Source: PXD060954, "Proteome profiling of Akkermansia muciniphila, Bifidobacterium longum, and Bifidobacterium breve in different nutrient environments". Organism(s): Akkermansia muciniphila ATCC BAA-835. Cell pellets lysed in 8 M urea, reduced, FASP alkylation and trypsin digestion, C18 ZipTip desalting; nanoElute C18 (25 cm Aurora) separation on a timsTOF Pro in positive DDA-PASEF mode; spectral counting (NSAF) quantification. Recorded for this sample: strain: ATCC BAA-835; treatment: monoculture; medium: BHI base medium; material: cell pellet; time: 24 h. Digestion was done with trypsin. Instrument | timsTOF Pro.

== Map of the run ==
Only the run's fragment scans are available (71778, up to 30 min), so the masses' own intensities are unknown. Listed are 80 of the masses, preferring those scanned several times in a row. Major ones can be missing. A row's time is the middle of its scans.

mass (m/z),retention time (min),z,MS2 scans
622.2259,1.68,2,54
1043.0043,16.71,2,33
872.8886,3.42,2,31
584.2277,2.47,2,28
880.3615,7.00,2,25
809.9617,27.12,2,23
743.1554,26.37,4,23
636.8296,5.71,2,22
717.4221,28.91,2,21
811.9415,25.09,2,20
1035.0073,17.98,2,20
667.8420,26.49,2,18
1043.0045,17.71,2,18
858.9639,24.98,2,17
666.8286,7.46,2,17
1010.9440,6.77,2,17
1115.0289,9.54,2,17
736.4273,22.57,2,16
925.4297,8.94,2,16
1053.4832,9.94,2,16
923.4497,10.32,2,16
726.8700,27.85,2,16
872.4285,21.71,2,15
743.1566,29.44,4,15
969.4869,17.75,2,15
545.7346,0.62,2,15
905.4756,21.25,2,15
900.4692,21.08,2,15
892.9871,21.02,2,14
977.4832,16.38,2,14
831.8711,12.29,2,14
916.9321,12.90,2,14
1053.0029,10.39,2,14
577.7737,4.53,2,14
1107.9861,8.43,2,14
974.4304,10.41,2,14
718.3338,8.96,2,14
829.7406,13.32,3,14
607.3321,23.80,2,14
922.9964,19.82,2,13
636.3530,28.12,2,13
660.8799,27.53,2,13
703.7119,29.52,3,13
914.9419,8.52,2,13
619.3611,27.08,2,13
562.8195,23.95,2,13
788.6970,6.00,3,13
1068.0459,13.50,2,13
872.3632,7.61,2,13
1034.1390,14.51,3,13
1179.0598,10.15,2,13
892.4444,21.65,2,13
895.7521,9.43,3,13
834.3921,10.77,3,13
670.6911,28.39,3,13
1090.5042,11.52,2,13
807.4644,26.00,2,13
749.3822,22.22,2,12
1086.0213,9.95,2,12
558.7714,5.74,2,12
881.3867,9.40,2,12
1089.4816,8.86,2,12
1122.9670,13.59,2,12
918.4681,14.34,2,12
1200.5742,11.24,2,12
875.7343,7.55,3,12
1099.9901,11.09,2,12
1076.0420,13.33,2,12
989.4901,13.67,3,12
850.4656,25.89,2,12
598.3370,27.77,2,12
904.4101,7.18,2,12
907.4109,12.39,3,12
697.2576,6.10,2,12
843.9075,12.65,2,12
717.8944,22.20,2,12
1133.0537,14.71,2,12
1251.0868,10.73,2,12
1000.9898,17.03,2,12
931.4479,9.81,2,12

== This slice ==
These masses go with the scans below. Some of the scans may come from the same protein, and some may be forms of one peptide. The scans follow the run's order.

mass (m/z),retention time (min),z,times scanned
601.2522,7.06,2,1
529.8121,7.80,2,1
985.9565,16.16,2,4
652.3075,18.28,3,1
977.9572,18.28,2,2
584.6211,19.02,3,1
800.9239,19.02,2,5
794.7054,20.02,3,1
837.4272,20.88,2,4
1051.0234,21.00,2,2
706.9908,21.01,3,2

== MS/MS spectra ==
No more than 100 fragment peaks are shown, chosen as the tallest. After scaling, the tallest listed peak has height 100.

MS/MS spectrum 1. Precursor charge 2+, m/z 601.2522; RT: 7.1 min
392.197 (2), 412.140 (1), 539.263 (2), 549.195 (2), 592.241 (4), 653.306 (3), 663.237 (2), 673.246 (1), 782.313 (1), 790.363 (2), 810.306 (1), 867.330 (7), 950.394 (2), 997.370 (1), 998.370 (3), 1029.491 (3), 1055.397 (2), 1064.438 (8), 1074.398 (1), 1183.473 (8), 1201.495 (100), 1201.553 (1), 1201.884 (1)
Possible peptides:
#1 HNC[+57.0215]HNFGMGK	99%
Peak assignments: precursor+ 1201.495 | y9+ 1064.438 | b7+ 867.330 | precursor-H2O++ 592.241 | b8+ 998.370 | y6+ 653.306 | b9+ 1055.397 | y5+ 539.263 | b5+ 663.237 | y4+ 392.197 | y7+ 790.363 | y8+ 950.394 | b4+ 549.195 | a6+ 782.313 | b3+ 412.140 | b6+ 810.306

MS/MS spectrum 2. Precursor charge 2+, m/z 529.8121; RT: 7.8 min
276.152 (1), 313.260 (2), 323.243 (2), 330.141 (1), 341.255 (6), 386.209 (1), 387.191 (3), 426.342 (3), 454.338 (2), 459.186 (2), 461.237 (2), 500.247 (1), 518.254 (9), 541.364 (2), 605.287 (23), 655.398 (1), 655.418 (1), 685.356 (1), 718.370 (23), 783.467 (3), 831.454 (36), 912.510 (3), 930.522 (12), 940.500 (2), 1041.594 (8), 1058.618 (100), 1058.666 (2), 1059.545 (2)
Possible peptides:
#1 KVILSGGQEK	99%
Peak assignments: precursor+ 1058.618 | y8+ 831.454 | y7+ 718.370 | y6+ 605.287 | y9+ 930.522 | y5+ 518.254 | b3+ 341.255 | y3-NH3+ 387.191 | b8+ 783.467 | a4+ 426.342 | b9+ 912.510 | b4+ 454.338 | b3-H2O+ 323.243 | a3+ 313.260 | y4+ 461.237 | b5+ 541.364 | b7+ 655.418 | int(SGGQ) 330.141 | y2+ 276.152 | y5-H2O+ 500.247

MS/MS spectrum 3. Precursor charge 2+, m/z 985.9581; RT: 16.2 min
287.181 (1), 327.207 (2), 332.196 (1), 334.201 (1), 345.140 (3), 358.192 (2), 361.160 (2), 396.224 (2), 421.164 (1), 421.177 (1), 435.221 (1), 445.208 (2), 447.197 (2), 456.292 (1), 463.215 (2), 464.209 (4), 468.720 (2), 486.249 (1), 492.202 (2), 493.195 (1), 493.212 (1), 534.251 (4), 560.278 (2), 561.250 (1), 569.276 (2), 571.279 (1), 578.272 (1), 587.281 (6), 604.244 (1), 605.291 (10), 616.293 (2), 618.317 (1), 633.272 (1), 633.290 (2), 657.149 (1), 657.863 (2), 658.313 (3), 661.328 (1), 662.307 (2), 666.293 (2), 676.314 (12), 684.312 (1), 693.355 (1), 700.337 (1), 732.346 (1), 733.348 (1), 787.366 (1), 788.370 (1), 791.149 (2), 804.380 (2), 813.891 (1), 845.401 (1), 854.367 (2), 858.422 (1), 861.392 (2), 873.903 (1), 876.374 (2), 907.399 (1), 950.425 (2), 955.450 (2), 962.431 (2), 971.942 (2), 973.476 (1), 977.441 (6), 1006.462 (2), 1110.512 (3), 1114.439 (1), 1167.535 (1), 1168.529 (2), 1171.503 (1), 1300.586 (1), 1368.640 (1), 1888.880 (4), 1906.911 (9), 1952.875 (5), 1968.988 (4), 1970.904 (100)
Possible peptides:
#1 AASDFLAQGGSLGYM[+15.9949]HAMK	85%
Peak assignments: precursor+ 1970.904 | b6+ 605.291 | b6-H2O+ 587.281 | precursor-NH3++ 977.441 | y10+ 1110.512 | b7-H2O+ 658.313 | b4+ 345.140 | b5+ 492.202 | y18++ 950.425 | y5+ 633.290 | b8+ 804.380 | y11+ M+1 1168.529 | y4+ 486.249 | y11+ 1167.535 | y15++ 813.891 | b8-NH3+ 787.366 | y6-CH4SO+ 732.346

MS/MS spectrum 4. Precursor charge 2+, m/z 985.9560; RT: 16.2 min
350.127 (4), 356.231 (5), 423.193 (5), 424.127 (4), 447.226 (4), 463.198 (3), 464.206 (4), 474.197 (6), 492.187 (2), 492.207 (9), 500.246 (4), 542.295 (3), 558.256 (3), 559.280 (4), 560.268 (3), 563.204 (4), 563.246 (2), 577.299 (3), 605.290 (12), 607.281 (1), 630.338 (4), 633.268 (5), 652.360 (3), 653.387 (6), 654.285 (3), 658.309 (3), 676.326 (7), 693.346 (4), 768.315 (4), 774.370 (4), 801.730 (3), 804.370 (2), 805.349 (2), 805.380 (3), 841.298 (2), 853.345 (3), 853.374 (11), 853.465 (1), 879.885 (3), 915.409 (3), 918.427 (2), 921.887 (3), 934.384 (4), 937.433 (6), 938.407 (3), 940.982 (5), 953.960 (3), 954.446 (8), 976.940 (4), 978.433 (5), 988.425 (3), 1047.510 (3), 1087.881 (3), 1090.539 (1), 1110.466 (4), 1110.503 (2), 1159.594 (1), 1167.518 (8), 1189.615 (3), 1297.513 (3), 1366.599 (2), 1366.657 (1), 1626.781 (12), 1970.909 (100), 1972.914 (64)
Same precursor as scan 3 and at about the same time. The peaks in common include that scan's b5+, b6+, y10+ and y11+.
Possible peptides:
#1 AASDFLAQGGSLGYM[+15.9949]HAMK	55%
#2 AASDFLAQGGSLGYMHAM[+15.9949]K	35%
The site of the modification is ambiguous.
Peak assignments, taking the likeliest candidate: precursor+ 1970.909 | b6+ 605.290 | y15+ 1626.781 | y7+ 853.374 | b5+ 492.207 | y11+ 1167.518 | b7+ 676.326 | b5-H2O+ 474.197 | precursor-H2O++ 976.940 | y15-NH3++ 805.380 | a6+ 577.299 | b11-NH3+ 988.425 | b7-H2O+ 658.309 | precursor-CH4SO++ 953.960 | b10+ 918.427 | y10+ 1110.503

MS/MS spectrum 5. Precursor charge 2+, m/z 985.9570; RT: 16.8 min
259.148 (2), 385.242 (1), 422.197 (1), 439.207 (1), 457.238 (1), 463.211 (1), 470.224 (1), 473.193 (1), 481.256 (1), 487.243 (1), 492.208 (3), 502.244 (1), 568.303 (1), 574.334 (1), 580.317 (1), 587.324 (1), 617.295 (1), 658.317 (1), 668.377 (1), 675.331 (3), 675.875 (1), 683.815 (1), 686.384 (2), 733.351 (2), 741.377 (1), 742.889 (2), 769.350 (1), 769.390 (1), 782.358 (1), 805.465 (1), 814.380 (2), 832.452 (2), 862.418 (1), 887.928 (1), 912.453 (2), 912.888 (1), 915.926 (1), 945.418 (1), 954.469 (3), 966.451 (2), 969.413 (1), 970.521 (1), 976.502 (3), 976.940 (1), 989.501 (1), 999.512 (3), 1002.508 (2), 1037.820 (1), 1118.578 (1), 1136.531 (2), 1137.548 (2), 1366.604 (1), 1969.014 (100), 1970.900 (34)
Possible peptides:
#1 AASDFLAQGGSLGYMHAM[+15.9949]K	80%
Peak assignments: precursor+ 1970.900 | b5+ 492.208 | y8+ 966.451 | b7-H2O+ 658.317 | y4+ 502.244 | y13++ 683.815

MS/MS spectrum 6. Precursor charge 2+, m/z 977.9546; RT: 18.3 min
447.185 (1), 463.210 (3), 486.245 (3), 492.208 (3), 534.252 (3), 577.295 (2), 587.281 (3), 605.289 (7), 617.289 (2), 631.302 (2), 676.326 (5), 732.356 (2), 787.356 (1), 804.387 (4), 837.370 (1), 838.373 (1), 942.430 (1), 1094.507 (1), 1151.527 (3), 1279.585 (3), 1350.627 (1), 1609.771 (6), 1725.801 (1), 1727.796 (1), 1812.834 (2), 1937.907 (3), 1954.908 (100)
Relative to scan 3, the neutral mass is about 16.01 Da lighter. Shared peaks include that scan's b5+, b6+, b8+ and y4+. Moved by the same mass, divided by the ion's charge: that scan's y5+ to 617.289, y10+ to 1094.507, y11+ to 1151.527, y18++ to 942.430.
Possible peptides:
#1 AASDFLAQGGSLGYMHAMK	99%
Peak assignments: precursor+ 1954.908 | b6+ 605.289 | b7+ 676.326 | b8+ 804.387 | b5+ 492.208 | y4+ 486.245 | y11+ 1151.527 | y12+ 1279.585 | b6-H2O+ 587.281 | y17+ 1812.834 | y14++ 732.356 | y5+ 617.289 | a6+ 577.295 | y16+ 1725.801 | b8-NH3+ 787.356 | y13+ 1350.627 | y10+ 1094.507 | y7+ M+1 838.373 | y7+ 837.370 | y18++ 942.430

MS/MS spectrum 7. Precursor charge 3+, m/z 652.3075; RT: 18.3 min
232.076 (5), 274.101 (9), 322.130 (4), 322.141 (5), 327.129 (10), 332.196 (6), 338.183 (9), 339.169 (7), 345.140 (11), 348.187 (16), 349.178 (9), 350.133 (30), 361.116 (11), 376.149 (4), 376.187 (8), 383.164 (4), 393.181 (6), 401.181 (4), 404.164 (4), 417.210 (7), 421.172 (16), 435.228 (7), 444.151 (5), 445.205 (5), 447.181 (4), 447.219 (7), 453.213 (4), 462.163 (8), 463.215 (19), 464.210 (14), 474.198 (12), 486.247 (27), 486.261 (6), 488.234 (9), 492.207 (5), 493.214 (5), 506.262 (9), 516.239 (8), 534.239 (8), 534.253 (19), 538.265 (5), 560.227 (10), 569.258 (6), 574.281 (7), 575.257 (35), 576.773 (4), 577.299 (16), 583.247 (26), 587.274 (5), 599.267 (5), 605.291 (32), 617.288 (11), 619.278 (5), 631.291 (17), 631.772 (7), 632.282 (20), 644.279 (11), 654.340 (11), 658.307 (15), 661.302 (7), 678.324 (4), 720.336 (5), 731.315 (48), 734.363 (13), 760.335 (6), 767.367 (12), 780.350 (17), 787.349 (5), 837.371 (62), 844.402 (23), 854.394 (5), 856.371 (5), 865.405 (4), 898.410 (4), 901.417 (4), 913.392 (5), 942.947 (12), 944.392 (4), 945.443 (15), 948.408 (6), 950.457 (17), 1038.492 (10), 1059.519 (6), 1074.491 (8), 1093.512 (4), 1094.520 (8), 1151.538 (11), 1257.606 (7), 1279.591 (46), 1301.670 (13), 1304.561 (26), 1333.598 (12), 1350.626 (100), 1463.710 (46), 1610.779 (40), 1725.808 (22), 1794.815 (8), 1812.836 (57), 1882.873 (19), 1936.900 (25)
Same neutral mass as scan 6, at another charge and at about the same time. Recurring here: scan 6's y4+, y5+, y7+, y11+, y12+, y13+, y16+ and y17+.
Possible peptides:
#1 AASDFLAQGGSLGYMHAMK	99%
Peak assignments: y13+ 1350.626 | y7+ 837.371 | y17+ 1812.836 | y12+ 1279.591 | y14+ 1463.710 | y15+ 1610.779 | b6+ 605.291 | int(SDF) 350.133 | y4+ 486.247 | y16+ 1725.808 | int(SDFL) 463.215 | y12-H2O++ 631.291 | y6+ 780.350 | y8+ 950.457 | int(ASDF) 421.172 | a6+ 577.299 | a5+ 464.210 | b5-H2O+ 474.198 | y13-NH3+ 1333.598 | y11+ 1151.538 | b4+ 345.140 | y5+ 617.288 | b4-H2O+ 327.129 | int(ASD) 274.101 | int(DFL) 376.187 | y17-H2O+ 1794.815 | int(FLA) 332.196 | y16-H2O++ 854.394 | b5+ 492.207 | y17-NH3++ 898.410

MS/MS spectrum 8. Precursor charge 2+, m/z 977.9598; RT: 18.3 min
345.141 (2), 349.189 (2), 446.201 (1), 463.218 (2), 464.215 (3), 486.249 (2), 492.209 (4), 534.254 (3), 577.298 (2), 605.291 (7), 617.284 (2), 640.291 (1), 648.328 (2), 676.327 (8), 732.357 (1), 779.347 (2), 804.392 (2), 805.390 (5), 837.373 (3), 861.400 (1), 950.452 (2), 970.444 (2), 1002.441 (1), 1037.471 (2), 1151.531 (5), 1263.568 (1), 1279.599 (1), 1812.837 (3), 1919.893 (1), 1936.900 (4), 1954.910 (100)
The same neutral mass as scan 7, in a different charge state and at about the same time. The peaks in common include that scan's b6+, y4+, y5+, y7+, y8+, y11+, y12+ and y17+.
Possible peptides:
#1 AASDFLAQGGSLGYMHAMK	99%
Peak assignments: precursor+ 1954.910 | b7+ 676.327 | b6+ 605.291 | y11+ 1151.531 | b5+ 492.209 | y7+ 837.373 | y17+ 1812.837 | a5+ 464.215 | b8+ 804.392 | y5+ 617.284 | a6+ 577.298 | y4+ 486.249 | y3+ 349.189 | y8+ 950.452 | b4+ 345.141 | int(SDFL) 463.218 | y9+ 1037.471 | y14++ 732.357 | b9+ 861.400 | y12++ 640.291 | y12+ 1279.599

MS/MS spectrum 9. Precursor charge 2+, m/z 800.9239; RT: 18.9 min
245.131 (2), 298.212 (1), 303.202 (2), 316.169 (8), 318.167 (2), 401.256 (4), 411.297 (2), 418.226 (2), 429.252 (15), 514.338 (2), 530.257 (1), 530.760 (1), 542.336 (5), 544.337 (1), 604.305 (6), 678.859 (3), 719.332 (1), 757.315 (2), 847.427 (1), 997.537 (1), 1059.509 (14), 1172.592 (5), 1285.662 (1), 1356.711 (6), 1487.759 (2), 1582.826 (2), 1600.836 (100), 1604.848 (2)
Possible peptides:
#1 MIADPKLIDDLNSR	45%
#2 MAIDPKLIDDLNSR	30%
These differ by one swap of neighbours.
Peak assignments, taking the likeliest candidate: precursor+ 1600.836 | b3+ 316.169 | y5+ 604.305 | y12+ 1356.711 | y12++ 678.859 | b2+ 245.131 | b9+ 997.537 | y6+ 719.332

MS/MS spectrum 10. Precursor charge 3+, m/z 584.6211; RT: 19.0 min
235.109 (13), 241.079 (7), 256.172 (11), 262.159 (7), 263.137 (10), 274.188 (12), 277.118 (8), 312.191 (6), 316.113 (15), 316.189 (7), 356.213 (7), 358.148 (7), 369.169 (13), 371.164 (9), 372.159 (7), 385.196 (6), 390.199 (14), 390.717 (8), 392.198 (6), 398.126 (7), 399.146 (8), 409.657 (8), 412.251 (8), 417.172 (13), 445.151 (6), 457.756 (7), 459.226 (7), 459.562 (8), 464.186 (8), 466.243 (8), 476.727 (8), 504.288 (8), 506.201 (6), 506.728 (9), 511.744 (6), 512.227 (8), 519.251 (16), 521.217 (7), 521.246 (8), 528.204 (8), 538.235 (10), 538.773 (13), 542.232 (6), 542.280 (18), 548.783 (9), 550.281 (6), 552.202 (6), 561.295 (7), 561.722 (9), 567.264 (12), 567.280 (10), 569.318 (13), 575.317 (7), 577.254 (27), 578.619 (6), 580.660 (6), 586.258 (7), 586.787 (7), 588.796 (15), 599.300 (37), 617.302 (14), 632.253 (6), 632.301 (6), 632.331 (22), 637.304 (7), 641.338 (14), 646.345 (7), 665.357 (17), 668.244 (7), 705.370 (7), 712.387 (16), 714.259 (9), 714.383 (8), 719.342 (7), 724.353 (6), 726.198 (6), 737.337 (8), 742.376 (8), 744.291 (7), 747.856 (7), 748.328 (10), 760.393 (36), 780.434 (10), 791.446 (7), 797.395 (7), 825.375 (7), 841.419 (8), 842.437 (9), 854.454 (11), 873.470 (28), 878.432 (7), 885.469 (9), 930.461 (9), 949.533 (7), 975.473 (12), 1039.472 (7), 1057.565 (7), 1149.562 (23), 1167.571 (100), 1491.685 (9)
Possible peptides:
#1 LFEEGTFSEIGMHVR	90%
Peak assignments: y5+ 599.300 | y4+ 542.280 | y6+ 712.387 | b4+ 519.251 | y10++ 588.796 | y11++ 617.302 | b3+ 390.199 | y2+ 274.188 | y4-NH3++ 263.137 | y13+ 1491.685 | y13-H2O++ 737.337 | y7+ 841.419 | precursor-H2O+++ 578.619

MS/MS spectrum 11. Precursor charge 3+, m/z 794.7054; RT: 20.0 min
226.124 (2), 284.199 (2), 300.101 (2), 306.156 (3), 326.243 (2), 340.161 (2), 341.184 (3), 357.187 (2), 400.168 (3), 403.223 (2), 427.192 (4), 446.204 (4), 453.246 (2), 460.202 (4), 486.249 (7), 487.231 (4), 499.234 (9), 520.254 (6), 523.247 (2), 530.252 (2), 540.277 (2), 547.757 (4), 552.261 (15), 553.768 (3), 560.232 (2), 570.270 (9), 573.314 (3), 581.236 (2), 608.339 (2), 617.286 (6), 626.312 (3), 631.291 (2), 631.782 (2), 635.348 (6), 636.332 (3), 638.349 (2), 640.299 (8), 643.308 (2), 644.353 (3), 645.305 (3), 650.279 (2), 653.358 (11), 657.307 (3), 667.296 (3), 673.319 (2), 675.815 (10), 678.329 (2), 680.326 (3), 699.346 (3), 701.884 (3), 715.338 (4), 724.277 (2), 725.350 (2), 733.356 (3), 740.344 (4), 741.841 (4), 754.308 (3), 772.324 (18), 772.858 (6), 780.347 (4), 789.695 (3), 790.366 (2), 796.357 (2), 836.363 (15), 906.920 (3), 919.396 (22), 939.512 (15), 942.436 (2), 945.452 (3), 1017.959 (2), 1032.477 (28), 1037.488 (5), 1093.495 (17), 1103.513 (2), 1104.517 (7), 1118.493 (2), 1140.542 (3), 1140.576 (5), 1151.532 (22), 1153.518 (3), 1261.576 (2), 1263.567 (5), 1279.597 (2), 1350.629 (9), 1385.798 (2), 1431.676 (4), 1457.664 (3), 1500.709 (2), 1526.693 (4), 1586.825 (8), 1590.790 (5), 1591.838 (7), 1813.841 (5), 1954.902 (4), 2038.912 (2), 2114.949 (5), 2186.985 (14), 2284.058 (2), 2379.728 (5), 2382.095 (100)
Relative to scan 8, the neutral mass is about 427.19 Da heavier. The peaks in common include scan 8's y4+, y5+, y9+, y11+, y12+ and y12++. Moved by the same mass: that scan's b4+ to 772.324 (b8+ here), b5+ to 919.396 (b9+ here), b6+ to 1032.477 (b10+ here), b7+ to 1103.513 (b11+ here).
Possible peptides:
#1 PVAC[+57.0215]AASDFLAQGGSLGYMHAMK	99%
Peak assignments: precursor+ 2382.095 | b10+ 1032.477 | y11+ 1151.532 | b9+ 919.396 | b8+ 772.324 | y21++ 1093.495 | b6-H2O+ 552.261 | y13++ 675.815 | b5+ 499.234 | y13+ 1350.629 | b6+ 570.270 | y12++ 640.299 | y4+ 486.249 | y5+ 617.286 | y9+ 1037.488 | y20+ 2114.949 | y10++ 547.757 | y6+ 780.347 | y19+ 1954.902 | b8-H2O+ 754.308 | b7+ 657.307 | y13-NH3++ 667.296 | y17++ 906.920 | y12-NH3++ 631.782 | y12-H2O++ 631.291 | y12-H2O+ 1261.576 | b22++ 1118.493 | b11+ 1103.513 | y18++ 942.436 | y12+ 1279.597

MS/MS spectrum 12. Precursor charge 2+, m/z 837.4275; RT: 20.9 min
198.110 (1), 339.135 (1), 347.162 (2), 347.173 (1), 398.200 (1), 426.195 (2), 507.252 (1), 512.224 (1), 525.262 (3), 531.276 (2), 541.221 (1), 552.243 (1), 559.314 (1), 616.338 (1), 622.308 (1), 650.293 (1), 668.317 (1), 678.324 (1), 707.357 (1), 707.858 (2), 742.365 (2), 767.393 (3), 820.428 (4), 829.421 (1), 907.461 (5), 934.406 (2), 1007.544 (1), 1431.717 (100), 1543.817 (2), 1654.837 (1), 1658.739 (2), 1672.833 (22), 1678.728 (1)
Possible peptides:
#1 EIPGDGVVSGFGLVDGR	90%
Peak assignments: y15+ 1431.717 | y9+ 907.461 | y8+ 820.428 | b8+ 767.393 | int(PGDGVV) 525.262 | int(PGDGV) 426.195 | y15-NH3++ 707.858 | y3+ 347.162 | y5+ 559.314 | y15-H2O++ 707.357 | y6+ 616.338 | b7+ 668.317

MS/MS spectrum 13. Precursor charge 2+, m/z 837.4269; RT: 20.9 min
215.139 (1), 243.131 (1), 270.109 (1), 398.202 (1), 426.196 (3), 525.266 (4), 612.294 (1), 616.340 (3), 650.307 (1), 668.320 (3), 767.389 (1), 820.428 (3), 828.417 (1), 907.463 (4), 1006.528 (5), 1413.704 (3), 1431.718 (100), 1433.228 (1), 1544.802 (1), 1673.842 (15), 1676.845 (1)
The same precursor as scan 12 and at about the same time. Shared peaks include scan 12's b7+, b8+, y6+, y8+, y9+ and y15+.
Possible peptides:
#1 EIPGDGVVSGFGLVDGR	90%
Peak assignments: y15+ 1431.718 | precursor+ 1673.842 | y10+ 1006.528 | y9+ 907.463 | int(PGDGVV) 525.266 | y15-H2O+ 1413.704 | y8+ 820.428 | b7+ 668.320 | int(PGDGV) 426.196 | y6+ 616.340 | b7-H2O+ 650.307 | b8+ 767.389 | precursor-H2O++ 828.417 | a2+ 215.139 | y16+ 1544.802 | int(PGD) 270.109 | b2+ 243.131

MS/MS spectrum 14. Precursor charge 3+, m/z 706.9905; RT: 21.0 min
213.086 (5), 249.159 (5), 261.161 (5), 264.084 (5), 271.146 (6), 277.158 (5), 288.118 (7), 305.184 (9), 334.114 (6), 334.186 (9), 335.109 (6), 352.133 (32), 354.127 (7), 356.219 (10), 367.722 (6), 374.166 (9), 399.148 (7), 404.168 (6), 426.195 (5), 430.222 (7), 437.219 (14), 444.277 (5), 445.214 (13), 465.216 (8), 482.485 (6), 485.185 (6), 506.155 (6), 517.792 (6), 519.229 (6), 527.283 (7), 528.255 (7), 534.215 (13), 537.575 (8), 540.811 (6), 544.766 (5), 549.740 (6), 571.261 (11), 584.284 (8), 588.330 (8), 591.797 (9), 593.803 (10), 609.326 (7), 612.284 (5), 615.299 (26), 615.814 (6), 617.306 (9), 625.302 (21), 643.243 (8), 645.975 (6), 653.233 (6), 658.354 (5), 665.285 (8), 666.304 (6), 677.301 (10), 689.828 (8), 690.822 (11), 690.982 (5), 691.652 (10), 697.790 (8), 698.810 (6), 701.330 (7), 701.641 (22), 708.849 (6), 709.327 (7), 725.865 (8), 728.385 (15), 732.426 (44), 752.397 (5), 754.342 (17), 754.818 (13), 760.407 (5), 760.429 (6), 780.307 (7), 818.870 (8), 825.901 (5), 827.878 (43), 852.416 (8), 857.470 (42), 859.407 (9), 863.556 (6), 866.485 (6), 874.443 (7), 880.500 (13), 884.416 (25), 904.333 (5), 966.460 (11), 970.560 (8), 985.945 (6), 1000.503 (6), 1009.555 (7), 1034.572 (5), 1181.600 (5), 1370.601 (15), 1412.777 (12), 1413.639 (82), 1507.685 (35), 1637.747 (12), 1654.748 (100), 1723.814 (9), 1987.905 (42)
Possible peptides:
#1 MGYLFEEGTFSEIGM[+15.9949]HVR	90%
Peak assignments: y14+ 1654.748 | y14++ 827.878 | y17+ 1987.905 | y13+ 1507.685 | b3+ 352.133 | y5+ 615.299 | y15++ 884.416 | y11++ 625.302 | y13++ 754.342 | y6+ 728.385 | a4+ 437.219 | y14-NH3+ 1637.747 | y15-CH4SO++ 852.416 | y12++ 689.828 | y14-H2O++ 818.870 | a5+ 584.284 | b4+ 465.216 | int(EGT) 288.118 | y17-NH3++ 985.945 | b5+ 612.284

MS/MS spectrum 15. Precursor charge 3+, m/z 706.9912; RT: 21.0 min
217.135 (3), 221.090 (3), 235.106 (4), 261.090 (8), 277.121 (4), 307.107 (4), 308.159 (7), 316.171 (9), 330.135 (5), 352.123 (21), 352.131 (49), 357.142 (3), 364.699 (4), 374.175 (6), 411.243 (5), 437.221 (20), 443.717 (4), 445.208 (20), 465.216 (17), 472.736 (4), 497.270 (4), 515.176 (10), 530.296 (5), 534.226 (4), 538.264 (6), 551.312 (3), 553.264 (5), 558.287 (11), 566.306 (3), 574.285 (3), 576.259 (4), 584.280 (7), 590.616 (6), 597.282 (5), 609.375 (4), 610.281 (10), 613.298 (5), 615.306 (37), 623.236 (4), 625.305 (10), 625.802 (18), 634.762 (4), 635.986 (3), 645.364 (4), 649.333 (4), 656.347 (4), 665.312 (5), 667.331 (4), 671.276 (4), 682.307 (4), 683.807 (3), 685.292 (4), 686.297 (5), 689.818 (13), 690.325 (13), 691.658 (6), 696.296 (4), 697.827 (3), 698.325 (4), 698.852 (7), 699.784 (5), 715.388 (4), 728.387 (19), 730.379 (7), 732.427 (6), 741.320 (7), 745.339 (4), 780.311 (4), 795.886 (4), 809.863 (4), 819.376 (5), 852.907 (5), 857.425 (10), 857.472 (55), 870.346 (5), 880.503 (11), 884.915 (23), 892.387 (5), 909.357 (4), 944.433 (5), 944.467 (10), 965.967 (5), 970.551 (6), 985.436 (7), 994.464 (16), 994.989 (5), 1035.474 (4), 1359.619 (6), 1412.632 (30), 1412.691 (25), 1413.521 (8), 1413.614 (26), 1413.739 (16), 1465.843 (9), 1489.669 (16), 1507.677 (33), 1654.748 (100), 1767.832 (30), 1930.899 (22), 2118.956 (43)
Same precursor as scan 14 and at about the same time. Recurring here: scan 14's b3+, b4+, y5+, y6+, y11++, y12++, y13+ and y14+.
Possible peptides:
#1 MGYLFEEGTFSEIGM[+15.9949]HVR	99%
Peak assignments: y14+ 1654.748 | b3+ 352.131 | precursor+ 2118.956 | y5+ 615.306 | y13+ 1507.677 | y15+ 1767.832 | y16+ 1930.899 | a4+ 437.221 | y6+ 728.387 | b4+ 465.216 | y17++ 994.464 | y13-H2O+ 1489.669 | y12++ 689.818 | y12++ M+1 690.325 | y4+ 558.287 | y7+ 857.425 | y8+ 944.467 | y11++ 625.305 | y5++ 308.159 | b6+ 741.320 | y3+ 411.243 | int(YLFE) 553.264 | y14-NH3++ 819.376 | y16++ 965.967 | y6++ 364.699 | int(FS) 235.106 | y8++ 472.736 | y13-H2O++ 745.339 | int(GY) 221.090
Apparently also in the isolation window: AIMEIPGVDQLTK, 2+, precursor 707.88. Ions: b3+ 316.171 | b4+ 445.208 | y8+ 857.472 | y9+ 970.551

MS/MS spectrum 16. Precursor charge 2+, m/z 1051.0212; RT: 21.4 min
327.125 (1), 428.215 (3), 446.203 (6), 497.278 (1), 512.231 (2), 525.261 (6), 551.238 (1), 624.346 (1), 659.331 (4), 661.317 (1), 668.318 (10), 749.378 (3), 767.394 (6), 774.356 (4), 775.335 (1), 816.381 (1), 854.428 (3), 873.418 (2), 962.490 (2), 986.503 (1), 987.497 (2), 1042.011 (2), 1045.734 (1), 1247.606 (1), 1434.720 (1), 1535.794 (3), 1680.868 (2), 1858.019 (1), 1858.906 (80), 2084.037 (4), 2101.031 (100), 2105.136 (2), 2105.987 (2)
Relative to scan 12, the neutral mass is about 427.19 Da heavier. The peaks in common include scan 12's b7+ and b8+. Moved by the same mass: that scan's y3+ to 774.356 (y7+ here), y5+ to 986.503 (y9+ here), y8+ to 1247.606 (y12+ here), y15+ to 1858.906 (y19+ here).
Possible peptides:
#1 EIPGDGVVSGFGLVDGRPVAC[+57.0215]	99%
Peak assignments: precursor+ 2101.031 | y19+ 1858.906 | b7+ 668.318 | b8+ 767.394 | int(PGDGVV) 525.261 | y4+ 446.203 | y6+ 659.331 | y7+ 774.356 | b8-H2O+ 749.378 | b9+ 854.428 | y8+ 873.418 | precursor-H2O++ 1042.011 | b5+ 512.231 | b6-H2O+ 551.238 | y12+ 1247.606 | y9+ 986.503

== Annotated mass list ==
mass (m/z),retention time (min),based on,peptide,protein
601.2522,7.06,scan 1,HNC[+57.0215]HNFGMGK,Carboxyl transferase (B2UM96)
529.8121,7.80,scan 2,KVILSGGQEK,Carboxyl transferase (B2UM96)
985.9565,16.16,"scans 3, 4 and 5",AASDFLAQGGSLGYM[+15.9949]HAMK,Carboxyl transferase (B2UM96)
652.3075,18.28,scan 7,AASDFLAQGGSLGYMHAMK,Carboxyl transferase (B2UM96)
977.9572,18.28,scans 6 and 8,AASDFLAQGGSLGYMHAMK,Carboxyl transferase (B2UM96)
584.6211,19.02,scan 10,LFEEGTFSEIGMHVR,Carboxyl transferase (B2UM96)
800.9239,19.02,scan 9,MIADPKLIDDLNSR (only a guess),-
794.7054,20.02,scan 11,PVAC[+57.0215]AASDFLAQGGSLGYMHAMK,Carboxyl transferase (B2UM96)
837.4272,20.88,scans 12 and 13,EIPGDGVVSGFGLVDGR,Carboxyl transferase (B2UM96)
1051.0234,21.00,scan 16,EIPGDGVVSGFGLVDGRPVAC[+57.0215],Carboxyl transferase (B2UM96)
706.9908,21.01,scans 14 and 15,MGYLFEEGTFSEIGM[+15.9949]HVR,Carboxyl transferase (B2UM96)

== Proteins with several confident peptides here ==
- Scans 1, 2, 3, 4, 6, 7, 8, 10, 11, 12, 13, 14, 15 and 16: 8 peptides of Carboxyl transferase (Amuc_0201, B2UM96). These scans cover residues 17-26, 42-69 and 71-110 of its 521 residues. Scan 5 may belong here too.